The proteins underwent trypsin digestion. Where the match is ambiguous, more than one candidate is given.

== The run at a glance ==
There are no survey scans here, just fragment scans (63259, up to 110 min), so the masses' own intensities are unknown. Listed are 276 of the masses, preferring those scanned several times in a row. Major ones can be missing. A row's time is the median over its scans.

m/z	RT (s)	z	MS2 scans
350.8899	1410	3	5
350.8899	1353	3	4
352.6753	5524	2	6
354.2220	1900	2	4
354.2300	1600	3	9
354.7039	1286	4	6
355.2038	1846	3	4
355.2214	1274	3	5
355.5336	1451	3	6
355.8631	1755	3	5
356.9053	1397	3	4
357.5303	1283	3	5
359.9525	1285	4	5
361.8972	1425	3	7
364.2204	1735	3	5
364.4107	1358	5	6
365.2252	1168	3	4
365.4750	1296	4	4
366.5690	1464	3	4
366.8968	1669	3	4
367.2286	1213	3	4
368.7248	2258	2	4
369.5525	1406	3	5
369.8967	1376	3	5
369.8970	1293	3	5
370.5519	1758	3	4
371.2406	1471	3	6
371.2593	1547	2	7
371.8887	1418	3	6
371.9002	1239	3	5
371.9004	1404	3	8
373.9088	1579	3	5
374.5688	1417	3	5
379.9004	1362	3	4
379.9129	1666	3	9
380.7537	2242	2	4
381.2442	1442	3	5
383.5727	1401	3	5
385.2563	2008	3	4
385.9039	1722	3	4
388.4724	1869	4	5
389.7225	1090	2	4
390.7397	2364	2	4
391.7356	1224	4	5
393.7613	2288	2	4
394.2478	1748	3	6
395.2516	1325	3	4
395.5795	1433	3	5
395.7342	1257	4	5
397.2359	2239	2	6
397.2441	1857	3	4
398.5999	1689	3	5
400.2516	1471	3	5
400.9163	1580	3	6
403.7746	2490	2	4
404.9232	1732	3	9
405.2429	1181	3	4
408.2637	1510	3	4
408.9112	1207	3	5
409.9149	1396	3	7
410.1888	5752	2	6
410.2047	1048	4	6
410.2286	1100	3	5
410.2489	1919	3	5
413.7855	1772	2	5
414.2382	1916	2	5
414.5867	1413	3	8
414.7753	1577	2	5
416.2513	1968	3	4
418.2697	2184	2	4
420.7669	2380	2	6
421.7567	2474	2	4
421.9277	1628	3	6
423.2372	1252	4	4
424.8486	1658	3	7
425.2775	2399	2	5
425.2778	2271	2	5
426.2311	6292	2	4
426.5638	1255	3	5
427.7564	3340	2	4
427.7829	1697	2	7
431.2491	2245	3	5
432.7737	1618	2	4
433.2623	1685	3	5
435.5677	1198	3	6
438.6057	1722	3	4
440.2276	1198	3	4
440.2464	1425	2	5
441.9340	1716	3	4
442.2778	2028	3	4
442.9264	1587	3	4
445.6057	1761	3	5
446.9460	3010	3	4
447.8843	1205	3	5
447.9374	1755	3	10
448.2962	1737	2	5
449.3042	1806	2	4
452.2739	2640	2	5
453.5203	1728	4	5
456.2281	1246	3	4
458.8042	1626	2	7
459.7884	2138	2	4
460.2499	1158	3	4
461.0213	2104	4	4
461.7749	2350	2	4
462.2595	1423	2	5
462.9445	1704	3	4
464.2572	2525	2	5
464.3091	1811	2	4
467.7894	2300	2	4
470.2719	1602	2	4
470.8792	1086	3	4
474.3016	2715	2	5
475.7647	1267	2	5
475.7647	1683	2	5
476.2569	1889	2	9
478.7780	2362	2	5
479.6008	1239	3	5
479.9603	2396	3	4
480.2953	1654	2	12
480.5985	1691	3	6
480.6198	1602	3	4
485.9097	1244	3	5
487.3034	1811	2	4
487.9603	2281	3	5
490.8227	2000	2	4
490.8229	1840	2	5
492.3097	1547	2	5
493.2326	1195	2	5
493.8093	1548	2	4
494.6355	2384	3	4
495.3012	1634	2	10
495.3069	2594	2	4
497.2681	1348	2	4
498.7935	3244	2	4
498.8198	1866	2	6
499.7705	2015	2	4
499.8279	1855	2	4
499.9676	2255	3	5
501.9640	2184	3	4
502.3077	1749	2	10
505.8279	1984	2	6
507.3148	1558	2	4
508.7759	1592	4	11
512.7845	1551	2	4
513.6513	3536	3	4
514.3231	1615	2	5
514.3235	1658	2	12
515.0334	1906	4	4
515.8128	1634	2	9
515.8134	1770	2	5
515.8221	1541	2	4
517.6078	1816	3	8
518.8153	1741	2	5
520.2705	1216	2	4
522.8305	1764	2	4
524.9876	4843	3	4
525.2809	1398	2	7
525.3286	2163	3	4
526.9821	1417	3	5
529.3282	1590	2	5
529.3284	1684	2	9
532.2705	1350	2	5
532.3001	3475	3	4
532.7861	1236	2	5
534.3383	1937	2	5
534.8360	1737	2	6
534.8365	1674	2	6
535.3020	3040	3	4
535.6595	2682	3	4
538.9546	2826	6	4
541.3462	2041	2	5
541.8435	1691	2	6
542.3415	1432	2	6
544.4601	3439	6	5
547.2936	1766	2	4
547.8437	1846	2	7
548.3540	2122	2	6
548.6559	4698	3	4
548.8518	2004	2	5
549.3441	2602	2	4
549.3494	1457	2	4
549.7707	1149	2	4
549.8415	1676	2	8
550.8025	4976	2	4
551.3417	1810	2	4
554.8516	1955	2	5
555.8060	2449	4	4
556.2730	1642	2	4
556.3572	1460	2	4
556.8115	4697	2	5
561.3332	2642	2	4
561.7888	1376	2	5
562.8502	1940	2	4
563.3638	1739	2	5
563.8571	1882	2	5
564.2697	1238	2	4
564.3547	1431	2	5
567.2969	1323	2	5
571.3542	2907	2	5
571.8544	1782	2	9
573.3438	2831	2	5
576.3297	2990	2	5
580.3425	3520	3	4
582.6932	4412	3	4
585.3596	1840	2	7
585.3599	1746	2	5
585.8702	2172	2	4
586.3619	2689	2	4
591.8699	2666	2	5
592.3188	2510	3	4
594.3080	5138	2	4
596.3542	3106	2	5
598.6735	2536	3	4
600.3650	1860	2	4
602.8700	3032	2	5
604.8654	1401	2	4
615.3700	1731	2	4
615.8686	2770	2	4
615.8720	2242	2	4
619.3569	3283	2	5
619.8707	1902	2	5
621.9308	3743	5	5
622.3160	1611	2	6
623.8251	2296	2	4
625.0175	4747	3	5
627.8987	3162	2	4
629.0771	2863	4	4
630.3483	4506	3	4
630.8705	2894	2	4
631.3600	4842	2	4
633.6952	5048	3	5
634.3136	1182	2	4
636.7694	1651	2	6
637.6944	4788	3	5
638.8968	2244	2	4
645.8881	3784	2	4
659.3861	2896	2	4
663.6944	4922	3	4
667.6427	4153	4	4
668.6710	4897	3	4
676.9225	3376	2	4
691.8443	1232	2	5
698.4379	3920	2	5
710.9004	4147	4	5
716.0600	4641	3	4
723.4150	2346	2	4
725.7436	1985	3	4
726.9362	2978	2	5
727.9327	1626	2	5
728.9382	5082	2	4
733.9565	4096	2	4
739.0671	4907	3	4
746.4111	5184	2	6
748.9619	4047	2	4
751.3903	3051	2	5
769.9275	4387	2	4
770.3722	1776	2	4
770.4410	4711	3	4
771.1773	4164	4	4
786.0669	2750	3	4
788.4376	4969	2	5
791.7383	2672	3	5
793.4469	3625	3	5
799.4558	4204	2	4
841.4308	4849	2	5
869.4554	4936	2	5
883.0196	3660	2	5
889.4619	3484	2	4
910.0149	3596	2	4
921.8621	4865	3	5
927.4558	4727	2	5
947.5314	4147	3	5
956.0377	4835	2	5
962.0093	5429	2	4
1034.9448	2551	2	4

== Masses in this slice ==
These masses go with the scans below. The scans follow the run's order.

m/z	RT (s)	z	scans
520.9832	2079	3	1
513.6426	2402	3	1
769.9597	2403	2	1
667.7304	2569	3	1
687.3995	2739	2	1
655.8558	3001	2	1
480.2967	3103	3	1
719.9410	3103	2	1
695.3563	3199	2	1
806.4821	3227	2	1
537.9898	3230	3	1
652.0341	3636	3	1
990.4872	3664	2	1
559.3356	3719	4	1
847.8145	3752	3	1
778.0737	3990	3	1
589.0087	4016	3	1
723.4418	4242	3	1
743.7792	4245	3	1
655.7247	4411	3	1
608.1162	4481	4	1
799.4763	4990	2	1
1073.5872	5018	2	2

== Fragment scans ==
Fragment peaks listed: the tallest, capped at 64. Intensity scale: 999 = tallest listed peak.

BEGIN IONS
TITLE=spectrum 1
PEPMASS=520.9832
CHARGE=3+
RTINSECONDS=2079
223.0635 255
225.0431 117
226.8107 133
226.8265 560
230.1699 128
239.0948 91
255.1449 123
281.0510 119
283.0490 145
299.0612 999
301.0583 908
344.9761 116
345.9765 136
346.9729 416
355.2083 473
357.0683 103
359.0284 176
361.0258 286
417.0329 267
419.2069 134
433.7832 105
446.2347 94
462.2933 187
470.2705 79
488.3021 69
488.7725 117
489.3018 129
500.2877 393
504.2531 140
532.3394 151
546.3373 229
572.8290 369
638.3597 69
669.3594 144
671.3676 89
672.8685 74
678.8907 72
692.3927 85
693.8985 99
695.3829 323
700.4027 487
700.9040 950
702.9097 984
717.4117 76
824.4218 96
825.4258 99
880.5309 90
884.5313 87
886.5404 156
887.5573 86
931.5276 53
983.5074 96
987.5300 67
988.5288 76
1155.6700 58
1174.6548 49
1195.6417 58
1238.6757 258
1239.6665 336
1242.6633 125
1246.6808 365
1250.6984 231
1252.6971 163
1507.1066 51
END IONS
Candidate: (+304.21)-K(+304.21)EGPAPTPR
Estimated confidence: highly likely, 90%
Interpreted peaks:
mz,ion
255.1449,y2-NH3
355.2083,y3-H2O
433.7832,b2++
462.2933,b3++
470.2705,y4
546.3373,b5++
638.3597,y6
695.3829,y7
824.4218,y8
825.4258,y8 iso1

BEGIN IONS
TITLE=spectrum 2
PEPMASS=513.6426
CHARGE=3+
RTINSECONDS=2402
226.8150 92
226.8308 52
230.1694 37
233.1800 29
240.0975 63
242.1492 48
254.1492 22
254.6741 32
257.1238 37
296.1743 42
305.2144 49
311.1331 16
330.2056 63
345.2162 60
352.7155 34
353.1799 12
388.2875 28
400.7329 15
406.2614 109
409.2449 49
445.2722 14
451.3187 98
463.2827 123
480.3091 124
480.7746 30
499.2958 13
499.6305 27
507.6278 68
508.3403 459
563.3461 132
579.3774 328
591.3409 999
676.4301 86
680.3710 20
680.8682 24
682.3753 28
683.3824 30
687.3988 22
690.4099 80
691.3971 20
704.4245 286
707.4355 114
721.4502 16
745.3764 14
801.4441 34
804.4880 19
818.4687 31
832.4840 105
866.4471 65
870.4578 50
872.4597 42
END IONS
Candidate: (+304.21)-TGQIQQAGK(+304.21)
Estimated confidence: almost certain, 99%
Interpreted peaks:
mz,ion
242.1492,int(QI)
254.6741,y2++
257.1238,int(QQ)
305.2144,tag ion
406.2614,b1
445.2722,b2-H2O
451.3187,y1
463.2827,b2
508.3403,y2
563.3461,a3
579.3774,y3
591.3409,b3
676.4301,a4
687.3988,b4-NH3
690.4099,y4-NH3
704.4245,b4
707.4355,y4
804.4880,a5
818.4687,y5-NH3
832.4840,b5

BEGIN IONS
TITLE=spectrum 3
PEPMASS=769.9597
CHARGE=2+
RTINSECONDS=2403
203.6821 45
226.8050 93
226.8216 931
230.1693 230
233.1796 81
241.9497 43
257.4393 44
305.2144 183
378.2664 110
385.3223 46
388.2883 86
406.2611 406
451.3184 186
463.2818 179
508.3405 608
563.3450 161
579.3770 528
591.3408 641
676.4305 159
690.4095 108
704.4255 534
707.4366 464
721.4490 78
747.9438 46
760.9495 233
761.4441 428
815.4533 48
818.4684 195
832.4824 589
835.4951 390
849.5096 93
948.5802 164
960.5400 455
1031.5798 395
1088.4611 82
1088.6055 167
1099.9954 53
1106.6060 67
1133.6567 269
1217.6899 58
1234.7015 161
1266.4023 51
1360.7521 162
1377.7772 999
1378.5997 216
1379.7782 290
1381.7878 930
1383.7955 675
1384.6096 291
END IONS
Same neutral mass as scan 2, in a different charge state and at about the same time. Recurring here: scan 2's b2, b3, b4, b5, y1, y2, y3 and y4.
Candidate: (+304.21)-TGQIQQAGK(+304.21)
Estimated confidence: almost certain, 99%
Interpreted peaks:
mz,ion
305.2144,tag ion
378.2664,a1
406.2611,b1
451.3184,y1
463.2818,b2
508.3405,y2
563.3450,a3
579.3770,y3
591.3408,b3
676.4305,a4
690.4095,y4-NH3
704.4255,b4
707.4366,y4
760.9495,prec-H2O++
761.4441,prec-NH3++
815.4533,b5-NH3
818.4684,y5-NH3
832.4824,b5
835.4951,y5
948.5802,y6
960.5400,b6
1031.5798,b7
1088.6055,b8
1133.6567,y8

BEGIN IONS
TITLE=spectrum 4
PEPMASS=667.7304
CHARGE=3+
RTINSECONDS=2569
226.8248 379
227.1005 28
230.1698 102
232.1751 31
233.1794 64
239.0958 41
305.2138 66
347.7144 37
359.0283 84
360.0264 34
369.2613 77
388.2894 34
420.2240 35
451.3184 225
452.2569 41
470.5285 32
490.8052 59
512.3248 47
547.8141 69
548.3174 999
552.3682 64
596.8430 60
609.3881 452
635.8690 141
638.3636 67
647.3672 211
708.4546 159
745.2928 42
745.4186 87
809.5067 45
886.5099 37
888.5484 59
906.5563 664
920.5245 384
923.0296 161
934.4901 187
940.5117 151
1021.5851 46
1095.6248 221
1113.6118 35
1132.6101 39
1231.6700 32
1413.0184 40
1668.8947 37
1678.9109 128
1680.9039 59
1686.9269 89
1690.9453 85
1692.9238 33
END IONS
Candidate: (+304.21)-K(+304.21)NEDPTVGTK(+304.21)
Estimated confidence: almost certain, 99%
Interpreted peaks:
mz,ion
305.2138,tag ion
369.2613,b1++
451.3184,y1
490.8052,b3++
548.3174,b4++
552.3682,y2
596.8430,b5++
609.3881,y3
638.3636,b6-H2O++
647.3672,b6++
708.4546,y4
809.5067,y5
888.5484,y6-H2O
906.5563,y6
1021.5851,y7
1095.6248,b4
1132.6101,y8-H2O

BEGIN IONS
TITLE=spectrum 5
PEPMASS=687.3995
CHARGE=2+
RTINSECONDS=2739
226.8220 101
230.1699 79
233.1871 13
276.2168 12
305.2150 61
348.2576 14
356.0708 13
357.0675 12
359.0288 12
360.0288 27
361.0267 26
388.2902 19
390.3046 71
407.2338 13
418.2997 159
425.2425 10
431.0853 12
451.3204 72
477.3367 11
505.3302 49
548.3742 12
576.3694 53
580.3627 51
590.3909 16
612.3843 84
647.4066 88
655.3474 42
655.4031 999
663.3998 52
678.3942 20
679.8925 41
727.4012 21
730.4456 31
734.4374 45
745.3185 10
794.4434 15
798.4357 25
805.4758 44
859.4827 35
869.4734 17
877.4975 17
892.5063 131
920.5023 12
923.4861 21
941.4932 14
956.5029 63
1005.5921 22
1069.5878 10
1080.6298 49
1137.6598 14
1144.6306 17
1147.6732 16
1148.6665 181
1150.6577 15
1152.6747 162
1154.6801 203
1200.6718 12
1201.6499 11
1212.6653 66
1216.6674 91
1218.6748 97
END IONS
Candidate: (+304.21)-ISAAM(+15.99)EK(+304.21)
Estimated confidence: almost certain, 99%
Interpreted peaks:
mz,ion
305.2150,tag ion
390.3046,a1
418.2997,b1
451.3204,y1
477.3367,a2
505.3302,b2
548.3742,a3
576.3694,b3
580.3627,y2
647.4066,b4
655.4031,prec-CH4SO++
663.3998,y3-CH4SO
678.3942,prec-H2O++
727.4012,y3
730.4456,b5-CH4SO
734.4374,y4-CH4SO
794.4434,b5
798.4357,y4
805.4758,y5-CH4SO
859.4827,b6-CH4SO
869.4734,y5
892.5063,y6-CH4SO
923.4861,b6
956.5029,y6

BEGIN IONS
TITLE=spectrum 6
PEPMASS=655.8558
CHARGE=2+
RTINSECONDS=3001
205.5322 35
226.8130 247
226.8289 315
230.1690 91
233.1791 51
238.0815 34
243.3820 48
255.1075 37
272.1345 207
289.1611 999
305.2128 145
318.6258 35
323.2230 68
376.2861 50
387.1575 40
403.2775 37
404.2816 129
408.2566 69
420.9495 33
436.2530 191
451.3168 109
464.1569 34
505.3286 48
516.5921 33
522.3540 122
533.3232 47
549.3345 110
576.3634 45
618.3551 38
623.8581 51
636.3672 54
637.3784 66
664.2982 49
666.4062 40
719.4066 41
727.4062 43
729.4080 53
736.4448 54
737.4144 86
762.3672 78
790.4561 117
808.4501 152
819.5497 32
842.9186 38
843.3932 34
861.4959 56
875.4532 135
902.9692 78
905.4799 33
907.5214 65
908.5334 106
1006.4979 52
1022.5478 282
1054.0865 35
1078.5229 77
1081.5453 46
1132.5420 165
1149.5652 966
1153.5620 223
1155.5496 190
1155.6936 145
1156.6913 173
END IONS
Candidate: (+304.21)-MISTAVDNR
Estimated confidence: highly likely, 90%
Interpreted peaks:
mz,ion
272.1345,y2-NH3
289.1611,y2
305.2128,tag ion
387.1575,y3-NH3
408.2566,a1
436.2530,b1
549.3345,b2
618.3551,b3-H2O
636.3672,b3
719.4066,b4-H2O
737.4144,b4
762.3672,y7
808.4501,b5
875.4532,y8
907.5214,b6
1022.5478,b7

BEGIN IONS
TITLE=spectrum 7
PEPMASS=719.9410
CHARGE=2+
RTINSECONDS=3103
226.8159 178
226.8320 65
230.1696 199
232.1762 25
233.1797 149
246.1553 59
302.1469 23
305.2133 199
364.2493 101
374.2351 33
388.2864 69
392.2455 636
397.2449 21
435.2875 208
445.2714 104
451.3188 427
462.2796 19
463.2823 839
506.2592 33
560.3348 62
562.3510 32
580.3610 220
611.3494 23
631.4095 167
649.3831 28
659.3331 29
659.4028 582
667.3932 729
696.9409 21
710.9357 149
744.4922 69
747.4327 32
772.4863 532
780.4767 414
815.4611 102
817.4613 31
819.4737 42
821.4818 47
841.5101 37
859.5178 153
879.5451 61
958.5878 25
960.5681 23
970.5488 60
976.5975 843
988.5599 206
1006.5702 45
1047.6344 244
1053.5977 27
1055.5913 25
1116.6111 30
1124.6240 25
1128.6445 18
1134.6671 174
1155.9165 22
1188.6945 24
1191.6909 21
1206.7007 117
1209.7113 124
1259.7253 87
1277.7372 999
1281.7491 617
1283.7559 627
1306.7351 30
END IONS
Candidate: (+304.21)-SAPVISEK(+304.21)
Estimated confidence: almost certain, 99%
Interpreted peaks:
mz,ion
305.2133,tag ion
364.2493,a1
392.2455,b1
397.2449,int(PVIS)
435.2875,a2
445.2714,b2-H2O
451.3188,y1
463.2823,b2
560.3348,b3
562.3510,y2-H2O
580.3610,y2
631.4095,a4
649.3831,y3-H2O
659.4028,b4
667.3932,y3
710.9357,prec-H2O++
744.4922,a5
772.4863,b5
780.4767,y4
841.5101,b6-H2O
859.5178,b6
879.5451,y5
958.5878,y6-H2O
960.5681,a7
970.5488,b7-H2O
976.5975,y6
988.5599,b7
1047.6344,y7

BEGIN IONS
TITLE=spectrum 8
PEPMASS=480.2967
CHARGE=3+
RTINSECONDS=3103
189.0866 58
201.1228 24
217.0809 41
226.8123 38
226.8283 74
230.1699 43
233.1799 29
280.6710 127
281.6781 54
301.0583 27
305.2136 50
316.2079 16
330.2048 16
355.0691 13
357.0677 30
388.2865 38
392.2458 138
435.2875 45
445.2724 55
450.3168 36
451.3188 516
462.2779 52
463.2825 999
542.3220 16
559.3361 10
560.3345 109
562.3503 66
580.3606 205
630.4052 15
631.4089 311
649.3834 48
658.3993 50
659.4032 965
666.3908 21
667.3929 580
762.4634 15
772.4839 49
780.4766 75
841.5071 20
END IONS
The same neutral mass as scan 7, at another charge and at about the same time. Recurring here: that scan's b2, b3, b4, b5, y1, y2, y3 and y4.
Candidate: (+304.21)-SAPVISEK(+304.21)
Estimated confidence: almost certain, 99%
Interpreted peaks:
mz,ion
189.0866,int(SE-CO)
201.1228,int(IS)
217.0809,int(SE)
281.6781,y2-H2O++
305.2136,tag ion
392.2458,b1
435.2875,a2
445.2724,b2-H2O
451.3188,y1
463.2825,b2
542.3220,b3-H2O
560.3345,b3
562.3503,y2-H2O
580.3606,y2
631.4089,a4
649.3834,y3-H2O
659.4032,b4
667.3929,y3
762.4634,y4-H2O
772.4839,b5
780.4766,y4
841.5071,b6-H2O

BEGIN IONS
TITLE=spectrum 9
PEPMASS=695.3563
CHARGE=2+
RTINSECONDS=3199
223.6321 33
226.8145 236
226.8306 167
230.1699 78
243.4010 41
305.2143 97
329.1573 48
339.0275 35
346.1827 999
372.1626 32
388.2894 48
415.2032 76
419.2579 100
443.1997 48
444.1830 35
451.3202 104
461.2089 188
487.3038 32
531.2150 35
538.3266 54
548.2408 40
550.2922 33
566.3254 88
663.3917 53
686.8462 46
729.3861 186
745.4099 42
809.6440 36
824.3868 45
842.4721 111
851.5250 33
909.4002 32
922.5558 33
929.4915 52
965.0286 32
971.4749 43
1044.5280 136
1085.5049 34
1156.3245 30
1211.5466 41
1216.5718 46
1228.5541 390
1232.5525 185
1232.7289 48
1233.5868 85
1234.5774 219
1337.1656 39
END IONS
Candidate: (+304.21)-NFYISN(+0.98)GNR
Estimated confidence: almost certain, 99%
Interpreted peaks:
mz,ion
305.2143,tag ion
329.1573,y3-NH3
346.1827,y3
419.2579,b1
443.1997,y4-H2O
444.1830,y4-NH3
461.2089,y4
531.2150,y5-NH3
538.3266,a2
548.2408,y5
566.3254,b2
686.8462,prec-NH3++
729.3861,b3
824.3868,y7
842.4721,b4
1044.5280,b6

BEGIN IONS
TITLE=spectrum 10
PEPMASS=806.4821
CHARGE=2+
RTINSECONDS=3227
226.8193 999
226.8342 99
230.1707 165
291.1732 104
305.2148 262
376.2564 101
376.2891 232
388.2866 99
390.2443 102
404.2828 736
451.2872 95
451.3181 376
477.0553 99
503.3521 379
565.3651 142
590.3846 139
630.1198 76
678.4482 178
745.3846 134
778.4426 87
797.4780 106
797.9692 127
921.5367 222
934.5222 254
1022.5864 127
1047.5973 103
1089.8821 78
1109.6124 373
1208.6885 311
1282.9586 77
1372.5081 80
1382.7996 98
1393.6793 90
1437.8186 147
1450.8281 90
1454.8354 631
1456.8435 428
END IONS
Candidate: (+304.21)-VVSTGGELNK(+304.21)
Estimated confidence: almost certain, 99%
Interpreted peaks:
mz,ion
305.2148,tag ion
376.2891,a1
404.2828,b1
451.3181,y1
503.3521,b2
565.3651,y2
590.3846,b3
678.4482,y3
797.4780,prec-H2O++
797.9692,prec-NH3++
921.5367,y6
934.5222,b7
1022.5864,y7
1047.5973,b8
1109.6124,y8
1208.6885,y9

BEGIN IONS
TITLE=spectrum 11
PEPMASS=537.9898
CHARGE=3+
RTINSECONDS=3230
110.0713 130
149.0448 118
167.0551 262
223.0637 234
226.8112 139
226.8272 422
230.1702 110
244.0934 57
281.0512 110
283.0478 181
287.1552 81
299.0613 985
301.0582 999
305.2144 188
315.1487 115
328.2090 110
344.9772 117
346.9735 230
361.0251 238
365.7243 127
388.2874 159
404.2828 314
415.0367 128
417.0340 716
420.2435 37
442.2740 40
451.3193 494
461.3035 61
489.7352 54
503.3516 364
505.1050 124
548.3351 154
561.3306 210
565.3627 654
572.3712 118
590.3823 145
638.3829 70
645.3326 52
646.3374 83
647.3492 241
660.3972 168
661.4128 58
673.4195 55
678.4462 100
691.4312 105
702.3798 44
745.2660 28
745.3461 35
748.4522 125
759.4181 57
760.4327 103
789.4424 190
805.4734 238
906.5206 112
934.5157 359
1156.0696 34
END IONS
Same neutral mass as scan 10, at another charge and at about the same time. Shared peaks include that scan's b1, b2, b3, b7, y1, y2 and y3.
Candidate: (+304.21)-VVSTGGELNK(+304.21)
Estimated confidence: almost certain, 99%
Interpreted peaks:
mz,ion
244.0934,int(GGE)
305.2144,tag ion
404.2828,b1
451.3193,y1
503.3516,b2
548.3351,y2-NH3
565.3627,y2
572.3712,b3-H2O
590.3823,b3
673.4195,b4-H2O
678.4462,y3
691.4312,b4
748.4522,b5
805.4734,b6
906.5206,a7
934.5157,b7

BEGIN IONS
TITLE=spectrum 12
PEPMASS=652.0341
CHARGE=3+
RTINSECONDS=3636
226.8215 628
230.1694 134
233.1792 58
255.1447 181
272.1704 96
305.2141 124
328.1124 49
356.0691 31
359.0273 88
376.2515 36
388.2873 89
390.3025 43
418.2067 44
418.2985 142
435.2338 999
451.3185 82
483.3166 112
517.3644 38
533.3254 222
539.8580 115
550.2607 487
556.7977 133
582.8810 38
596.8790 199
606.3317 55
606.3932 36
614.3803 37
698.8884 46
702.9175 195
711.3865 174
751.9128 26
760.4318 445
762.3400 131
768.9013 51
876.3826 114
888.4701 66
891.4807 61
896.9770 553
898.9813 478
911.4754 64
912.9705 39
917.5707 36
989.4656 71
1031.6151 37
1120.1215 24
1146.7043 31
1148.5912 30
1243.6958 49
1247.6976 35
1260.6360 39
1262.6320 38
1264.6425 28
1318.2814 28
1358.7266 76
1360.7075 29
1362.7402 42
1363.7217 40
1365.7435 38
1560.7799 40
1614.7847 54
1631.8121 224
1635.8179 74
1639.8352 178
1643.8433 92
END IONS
Candidate: (+304.21)-LDK(+304.21)INPDDYPR
Estimated confidence: almost certain, 99%
Interpreted peaks:
mz,ion
255.1447,y2-NH3
272.1704,y2
305.2141,tag ion
328.1124,int(PDD)
390.3025,a1
418.2067,y3-NH3
418.2985,b1
435.2338,y3
483.3166,b3++
533.3254,b2
539.8580,b4++
550.2607,y4
596.8790,b5++
702.9175,b7++
711.3865,y9++
751.9128,b8-NH3++
760.4318,b8++
762.3400,y6
768.9013,y10++
876.3826,y7
989.4656,y8

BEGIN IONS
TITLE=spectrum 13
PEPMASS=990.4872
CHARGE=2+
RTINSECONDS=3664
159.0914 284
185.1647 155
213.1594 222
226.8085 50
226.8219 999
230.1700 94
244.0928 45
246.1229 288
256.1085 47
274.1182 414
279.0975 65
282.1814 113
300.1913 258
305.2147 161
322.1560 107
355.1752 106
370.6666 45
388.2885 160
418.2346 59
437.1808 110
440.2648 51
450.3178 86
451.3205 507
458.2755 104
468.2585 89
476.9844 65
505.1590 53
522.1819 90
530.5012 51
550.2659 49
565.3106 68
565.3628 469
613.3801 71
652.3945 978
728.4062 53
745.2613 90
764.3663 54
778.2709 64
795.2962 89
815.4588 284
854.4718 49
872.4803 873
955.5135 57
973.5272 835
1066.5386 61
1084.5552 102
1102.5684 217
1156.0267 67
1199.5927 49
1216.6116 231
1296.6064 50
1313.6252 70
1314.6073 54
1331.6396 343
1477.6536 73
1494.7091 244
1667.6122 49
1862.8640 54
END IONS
Candidate: LVSWYDNETGYSNK(+304.21)
Estimated confidence: almost certain, 99%
Interpreted peaks:
mz,ion
159.0914,immonium W
185.1647,a2
213.1594,b2
244.0928,int(NE)
246.1229,int(SW-CO)
256.1085,int(SW-H2O)
274.1182,int(SW)
279.0975,int(YD)
282.1814,b3-H2O
300.1913,b3
305.2147,tag ion
437.1808,int(SWY)
451.3205,y1
468.2585,b4-H2O
522.1819,int(YDNE)
565.3628,y2
652.3945,y3
764.3663,b6
815.4588,y4
854.4718,y5-H2O
872.4803,y5
955.5135,y6-H2O
973.5272,y6
1084.5552,y7-H2O
1102.5684,y7
1199.5927,y8-NH3
1216.6116,y8
1313.6252,y9-H2O
1314.6073,y9-NH3
1331.6396,y9
1494.7091,y10

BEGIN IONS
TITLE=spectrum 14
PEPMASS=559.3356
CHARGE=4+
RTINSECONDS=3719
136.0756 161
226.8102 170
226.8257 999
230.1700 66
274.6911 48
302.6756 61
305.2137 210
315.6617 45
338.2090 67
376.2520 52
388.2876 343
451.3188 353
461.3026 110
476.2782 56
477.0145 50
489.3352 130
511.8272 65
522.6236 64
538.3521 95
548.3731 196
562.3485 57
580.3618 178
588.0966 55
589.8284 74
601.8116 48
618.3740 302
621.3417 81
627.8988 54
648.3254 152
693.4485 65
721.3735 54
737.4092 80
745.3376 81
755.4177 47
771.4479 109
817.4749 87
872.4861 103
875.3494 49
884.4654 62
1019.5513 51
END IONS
Candidate: (+304.21)-ALEAQYK(+304.21)EIEK(+304.21)
Estimated confidence: almost certain, 99%
Interpreted peaks:
mz,ion
136.0756,immonium Y
305.2137,tag ion
376.2520,b1
451.3188,y1
489.3352,b2
562.3485,y2-H2O
580.3618,y2
618.3740,b3
627.8988,y5++
693.4485,y3
771.4479,b8++
817.4749,b5

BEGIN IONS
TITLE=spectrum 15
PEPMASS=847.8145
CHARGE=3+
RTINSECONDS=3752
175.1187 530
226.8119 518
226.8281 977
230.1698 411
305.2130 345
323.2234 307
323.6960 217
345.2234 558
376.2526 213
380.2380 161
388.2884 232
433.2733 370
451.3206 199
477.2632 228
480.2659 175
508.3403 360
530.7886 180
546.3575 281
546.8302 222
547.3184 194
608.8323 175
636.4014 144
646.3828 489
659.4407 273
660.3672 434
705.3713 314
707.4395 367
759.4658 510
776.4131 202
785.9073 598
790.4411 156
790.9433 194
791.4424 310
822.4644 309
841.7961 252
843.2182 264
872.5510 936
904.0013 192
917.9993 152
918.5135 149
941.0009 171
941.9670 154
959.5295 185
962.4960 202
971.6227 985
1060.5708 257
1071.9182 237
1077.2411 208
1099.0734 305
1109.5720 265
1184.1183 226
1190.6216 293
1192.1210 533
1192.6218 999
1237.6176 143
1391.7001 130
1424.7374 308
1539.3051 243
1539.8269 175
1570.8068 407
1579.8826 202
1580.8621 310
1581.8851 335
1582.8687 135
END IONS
Candidate: (+304.21)-QNVLLVPQEGVTHN(+0.98)AQGK(+304.21)
Estimated confidence: almost certain, 99%
Interpreted peaks:
mz,ion
305.2130,tag ion
433.2733,b1
451.3206,y1
480.2659,y6++
508.3403,y2
530.7886,y7++
547.3184,b2
608.8323,y9++
636.4014,y3
646.3828,b3
707.4395,y4
759.4658,b4
785.9073,y12++
822.4644,y5
872.5510,b5
917.9993,b14++
959.5295,y6
971.6227,b6
1060.5708,y7
1570.8068,y12

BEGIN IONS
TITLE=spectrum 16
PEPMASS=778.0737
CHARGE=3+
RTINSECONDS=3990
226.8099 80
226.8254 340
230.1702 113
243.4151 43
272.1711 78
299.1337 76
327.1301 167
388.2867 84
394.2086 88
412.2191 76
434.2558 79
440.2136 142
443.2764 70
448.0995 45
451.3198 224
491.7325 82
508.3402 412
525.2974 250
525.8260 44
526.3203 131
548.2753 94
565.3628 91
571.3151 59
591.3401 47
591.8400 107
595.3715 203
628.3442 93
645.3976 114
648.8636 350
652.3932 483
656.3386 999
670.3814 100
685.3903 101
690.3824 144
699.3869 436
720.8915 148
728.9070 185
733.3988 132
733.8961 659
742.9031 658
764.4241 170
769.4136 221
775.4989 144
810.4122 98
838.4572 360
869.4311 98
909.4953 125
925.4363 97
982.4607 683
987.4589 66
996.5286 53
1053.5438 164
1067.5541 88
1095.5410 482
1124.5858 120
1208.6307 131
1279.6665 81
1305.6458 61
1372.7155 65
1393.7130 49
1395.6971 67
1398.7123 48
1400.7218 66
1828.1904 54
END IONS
Candidate: (+304.21)-GYMPGN(+0.98)GLIAGSAGEGSGK(+304.21)
Estimated confidence: almost certain, 99%
Interpreted peaks:
mz,ion
327.1301,int(PGN(+0.98)G)
440.2136,int(PGN(+0.98)GL)
451.3198,y1
508.3402,y2
525.2974,b2
595.3715,y3
628.3442,a3
652.3932,y4
656.3386,b3
810.4122,b5
838.4572,y6
909.4953,y7
925.4363,b6
982.4607,b7
996.5286,y8
1053.5438,y9
1067.5541,a8
1095.5410,b8
1124.5858,y10
1208.6307,b9
1279.6665,b10

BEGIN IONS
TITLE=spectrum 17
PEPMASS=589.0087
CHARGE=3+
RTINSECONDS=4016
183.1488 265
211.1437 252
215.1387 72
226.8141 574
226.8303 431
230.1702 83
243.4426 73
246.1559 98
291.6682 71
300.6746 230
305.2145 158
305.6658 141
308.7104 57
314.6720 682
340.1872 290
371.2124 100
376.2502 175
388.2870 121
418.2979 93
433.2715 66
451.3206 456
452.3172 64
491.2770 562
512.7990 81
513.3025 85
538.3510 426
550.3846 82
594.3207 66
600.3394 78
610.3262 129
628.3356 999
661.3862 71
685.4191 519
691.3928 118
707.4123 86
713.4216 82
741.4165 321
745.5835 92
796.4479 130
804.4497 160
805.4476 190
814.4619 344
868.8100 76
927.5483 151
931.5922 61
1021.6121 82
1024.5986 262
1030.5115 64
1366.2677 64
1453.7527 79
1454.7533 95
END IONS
Candidate: (+304.21)-AN(+0.98)HIPLEFSK(+304.21)
Estimated confidence: almost certain, 99%
Interpreted peaks:
mz,ion
183.1488,int(IP-CO)
211.1437,int(IP)
305.2145,tag ion
305.6658,b3-H2O++
314.6720,b3++
340.1872,int(PLE)
371.2124,b4++
376.2502,b1
451.3206,y1
491.2770,b2
512.7990,y6++
513.3025,y6++ iso1
538.3510,y2
600.3394,a3
610.3262,b3-H2O
628.3356,b3
685.4191,y3
713.4216,a4
741.4165,b4
796.4479,y4-H2O
814.4619,y4
927.5483,y5
1024.5986,y6

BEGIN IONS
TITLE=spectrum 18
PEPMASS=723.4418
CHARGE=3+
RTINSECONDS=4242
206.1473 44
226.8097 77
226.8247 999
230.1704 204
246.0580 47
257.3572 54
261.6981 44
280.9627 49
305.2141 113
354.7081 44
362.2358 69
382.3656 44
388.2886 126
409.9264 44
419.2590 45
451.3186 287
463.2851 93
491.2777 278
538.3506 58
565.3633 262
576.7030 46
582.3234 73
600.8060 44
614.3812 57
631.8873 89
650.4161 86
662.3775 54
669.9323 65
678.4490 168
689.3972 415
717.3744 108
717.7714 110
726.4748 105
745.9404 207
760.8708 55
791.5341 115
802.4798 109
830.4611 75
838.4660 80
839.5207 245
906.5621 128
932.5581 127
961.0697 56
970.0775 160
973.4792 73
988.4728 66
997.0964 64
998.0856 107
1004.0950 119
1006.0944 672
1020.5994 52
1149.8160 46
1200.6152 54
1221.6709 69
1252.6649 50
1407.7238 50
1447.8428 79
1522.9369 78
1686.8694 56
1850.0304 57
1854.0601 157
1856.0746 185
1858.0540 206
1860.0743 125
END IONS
Candidate: (+304.21)-GEPELK(+304.21)DIINK(+304.21)
Estimated confidence: almost certain, 99%
Interpreted peaks:
mz,ion
305.2141,tag ion
362.2358,b1
451.3186,y1
463.2851,a2
491.2777,b2
565.3633,y2
631.8873,b6++
669.9323,y6++
678.4490,y3
689.3972,b7++
717.3744,b4
717.7714,prec-NH3+++
726.4748,y7++
745.9404,b8++
791.5341,y4
802.4798,b9++
830.4611,b5
839.5207,y9++
906.5621,y5

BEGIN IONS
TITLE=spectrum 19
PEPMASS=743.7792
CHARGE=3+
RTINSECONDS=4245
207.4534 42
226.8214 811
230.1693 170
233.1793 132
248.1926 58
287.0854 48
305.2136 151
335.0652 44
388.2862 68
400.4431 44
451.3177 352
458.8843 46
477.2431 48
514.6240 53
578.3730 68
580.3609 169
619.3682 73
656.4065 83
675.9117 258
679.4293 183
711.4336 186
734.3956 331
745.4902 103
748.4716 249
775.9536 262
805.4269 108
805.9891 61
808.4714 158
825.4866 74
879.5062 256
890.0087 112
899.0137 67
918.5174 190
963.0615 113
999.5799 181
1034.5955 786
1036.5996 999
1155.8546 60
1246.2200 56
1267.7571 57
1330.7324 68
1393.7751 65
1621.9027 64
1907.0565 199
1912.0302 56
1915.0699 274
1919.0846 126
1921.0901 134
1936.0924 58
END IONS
Candidate: (+304.21)-GSGIDALK(+304.21)AEVQ(+0.98)K(+304.21)
Estimated confidence: almost certain, 99%
Interpreted peaks:
mz,ion
305.2136,tag ion
451.3177,y1
580.3609,y2
619.3682,b4
656.4065,y6++
675.9117,b8++
679.4293,y3
711.4336,b9++
734.3956,b5
748.4716,y8++
775.9536,b10++
805.4269,b6
805.9891,y9++
808.4714,y4
825.4866,b11++
879.5062,y5
890.0087,b12++
918.5174,b7

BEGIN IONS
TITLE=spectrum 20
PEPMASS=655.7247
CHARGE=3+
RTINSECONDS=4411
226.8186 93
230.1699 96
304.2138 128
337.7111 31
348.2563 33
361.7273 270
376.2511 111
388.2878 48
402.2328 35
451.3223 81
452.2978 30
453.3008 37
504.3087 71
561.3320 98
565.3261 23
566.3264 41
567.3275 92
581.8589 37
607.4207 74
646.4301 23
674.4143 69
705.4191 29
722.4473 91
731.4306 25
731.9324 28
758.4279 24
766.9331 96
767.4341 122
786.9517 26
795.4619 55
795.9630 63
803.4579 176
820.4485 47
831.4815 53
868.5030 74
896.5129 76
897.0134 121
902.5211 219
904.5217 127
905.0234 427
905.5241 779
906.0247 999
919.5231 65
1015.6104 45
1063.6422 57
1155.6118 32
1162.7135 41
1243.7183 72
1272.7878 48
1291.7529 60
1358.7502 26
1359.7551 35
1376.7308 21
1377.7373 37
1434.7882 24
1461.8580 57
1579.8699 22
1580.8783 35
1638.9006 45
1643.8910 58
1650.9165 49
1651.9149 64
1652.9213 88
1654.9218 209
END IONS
Candidate: (+304.21)-AQGIEVLLDDRK(+304.21)
Estimated confidence: almost certain, 99%
Interpreted peaks:
mz,ion
304.2138,y2++
348.2563,a1
361.7273,y3++
376.2511,b1
451.3223,y1
504.3087,b2
561.3320,b3
581.8589,y7++
607.4207,y2
674.4143,b4
705.4191,y3-NH3
722.4473,y3
731.4306,y10++
731.9324,y10++ iso1
786.9517,y11-NH3++
795.4619,y11++
795.9630,y11++ iso1
803.4579,b5
820.4485,y4-NH3
902.5211,b6
1015.6104,b7
1063.6422,y6
1162.7135,y7
1243.7183,b9
1291.7529,y8
1358.7502,b10
1359.7551,b10 iso1
1461.8580,y10

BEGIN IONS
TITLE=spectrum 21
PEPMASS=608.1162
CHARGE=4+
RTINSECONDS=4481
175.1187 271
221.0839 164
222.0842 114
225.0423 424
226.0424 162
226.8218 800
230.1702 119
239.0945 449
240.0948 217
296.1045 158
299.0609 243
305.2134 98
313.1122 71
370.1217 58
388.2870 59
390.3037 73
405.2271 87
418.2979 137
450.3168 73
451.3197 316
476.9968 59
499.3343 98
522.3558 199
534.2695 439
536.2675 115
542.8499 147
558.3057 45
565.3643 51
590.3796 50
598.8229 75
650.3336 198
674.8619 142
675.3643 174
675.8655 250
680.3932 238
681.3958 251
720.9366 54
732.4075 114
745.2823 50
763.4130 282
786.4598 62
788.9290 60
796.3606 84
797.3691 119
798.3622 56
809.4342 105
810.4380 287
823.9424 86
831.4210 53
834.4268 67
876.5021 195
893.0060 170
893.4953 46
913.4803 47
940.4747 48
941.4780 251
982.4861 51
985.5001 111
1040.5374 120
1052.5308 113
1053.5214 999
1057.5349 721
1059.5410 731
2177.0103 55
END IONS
Candidate: (+304.21)-ESEILLNLESNK(+304.21)K(+304.21)
Estimated confidence: highly likely, 90%
Interpreted peaks:
mz,ion
305.2134,tag ion
451.3197,y1
499.3343,y3++
542.8499,y4++
650.3336,b3
720.9366,y7++
763.4130,b4
876.5021,b5

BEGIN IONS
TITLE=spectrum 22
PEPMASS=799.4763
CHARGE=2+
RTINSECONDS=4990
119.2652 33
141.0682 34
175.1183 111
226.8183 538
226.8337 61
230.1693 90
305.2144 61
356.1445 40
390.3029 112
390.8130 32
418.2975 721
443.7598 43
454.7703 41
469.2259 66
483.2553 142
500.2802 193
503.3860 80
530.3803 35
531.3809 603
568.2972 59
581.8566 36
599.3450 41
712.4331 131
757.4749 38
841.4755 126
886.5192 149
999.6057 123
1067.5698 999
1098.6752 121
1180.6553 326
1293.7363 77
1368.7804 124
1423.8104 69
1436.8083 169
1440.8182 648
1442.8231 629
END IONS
Candidate: (+304.21)-LIPEELVPVQ(+0.98)R
Estimated confidence: highly likely, 95%
Interpreted peaks:
mz,ion
175.1183,y1
305.2144,tag ion
356.1445,int(PEE)
390.3029,a1
418.2975,b1
469.2259,int(IPEE)
483.2553,y4-NH3
500.2802,y4
503.3860,a2
531.3809,b2
568.2972,int(PEELV)
599.3450,y5
712.4331,y6
757.4749,b4
841.4755,y7
886.5192,b5
999.6057,b6
1067.5698,y9
1098.6752,b7
1180.6553,y10

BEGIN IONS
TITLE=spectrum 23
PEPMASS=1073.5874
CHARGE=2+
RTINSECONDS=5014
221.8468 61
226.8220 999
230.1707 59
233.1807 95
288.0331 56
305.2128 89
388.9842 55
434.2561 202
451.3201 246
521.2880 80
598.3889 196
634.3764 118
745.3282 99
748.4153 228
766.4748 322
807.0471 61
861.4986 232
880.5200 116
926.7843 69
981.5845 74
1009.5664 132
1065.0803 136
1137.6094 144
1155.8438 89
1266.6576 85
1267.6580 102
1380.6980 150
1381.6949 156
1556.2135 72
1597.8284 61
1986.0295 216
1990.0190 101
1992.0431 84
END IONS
Candidate: (+304.21)-ESLNLFEENPAFK(+304.21)
Estimated confidence: almost certain, 99%
Interpreted peaks:
mz,ion
305.2128,tag ion
434.2561,b1
451.3201,y1
521.2880,b2
598.3889,y2
634.3764,b3
748.4153,b4
766.4748,y4
861.4986,b5
880.5200,y5
1009.5664,y6
1065.0803,prec-NH3++
1137.6094,b7
1266.6576,b8
1267.6580,y8-H2O
1380.6980,b9
1381.6949,b9 iso1

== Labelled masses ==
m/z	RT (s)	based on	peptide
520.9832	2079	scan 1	(+304.21)-K(+304.21)EGPAPTPR
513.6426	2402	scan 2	(+304.21)-TGQIQQAGK(+304.21)
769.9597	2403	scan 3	(+304.21)-TGQIQQAGK(+304.21)
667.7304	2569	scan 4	(+304.21)-K(+304.21)NEDPTVGTK(+304.21)
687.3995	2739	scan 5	(+304.21)-ISAAM(+15.99)EK(+304.21)
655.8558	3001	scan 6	(+304.21)-MISTAVDNR
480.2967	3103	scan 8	(+304.21)-SAPVISEK(+304.21)
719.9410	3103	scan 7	(+304.21)-SAPVISEK(+304.21)
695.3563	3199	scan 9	(+304.21)-NFYISN(+0.98)GNR
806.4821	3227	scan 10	(+304.21)-VVSTGGELNK(+304.21)
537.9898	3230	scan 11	(+304.21)-VVSTGGELNK(+304.21)
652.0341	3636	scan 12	(+304.21)-LDK(+304.21)INPDDYPR
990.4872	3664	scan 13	LVSWYDNETGYSNK(+304.21)
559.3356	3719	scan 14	(+304.21)-ALEAQYK(+304.21)EIEK(+304.21)
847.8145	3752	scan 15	(+304.21)-QNVLLVPQEGVTHN(+0.98)AQGK(+304.21)
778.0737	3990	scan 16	(+304.21)-GYMPGN(+0.98)GLIAGSAGEGSGK(+304.21)
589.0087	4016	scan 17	(+304.21)-AN(+0.98)HIPLEFSK(+304.21)
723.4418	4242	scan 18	(+304.21)-GEPELK(+304.21)DIINK(+304.21)
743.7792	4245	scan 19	(+304.21)-GSGIDALK(+304.21)AEVQ(+0.98)K(+304.21)
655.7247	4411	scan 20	(+304.21)-AQGIEVLLDDRK(+304.21)
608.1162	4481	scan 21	(+304.21)-ESEILLNLESNK(+304.21)K(+304.21)
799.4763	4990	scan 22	(+304.21)-LIPEELVPVQ(+0.98)R
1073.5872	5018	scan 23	(+304.21)-ESLNLFEENPAFK(+304.21)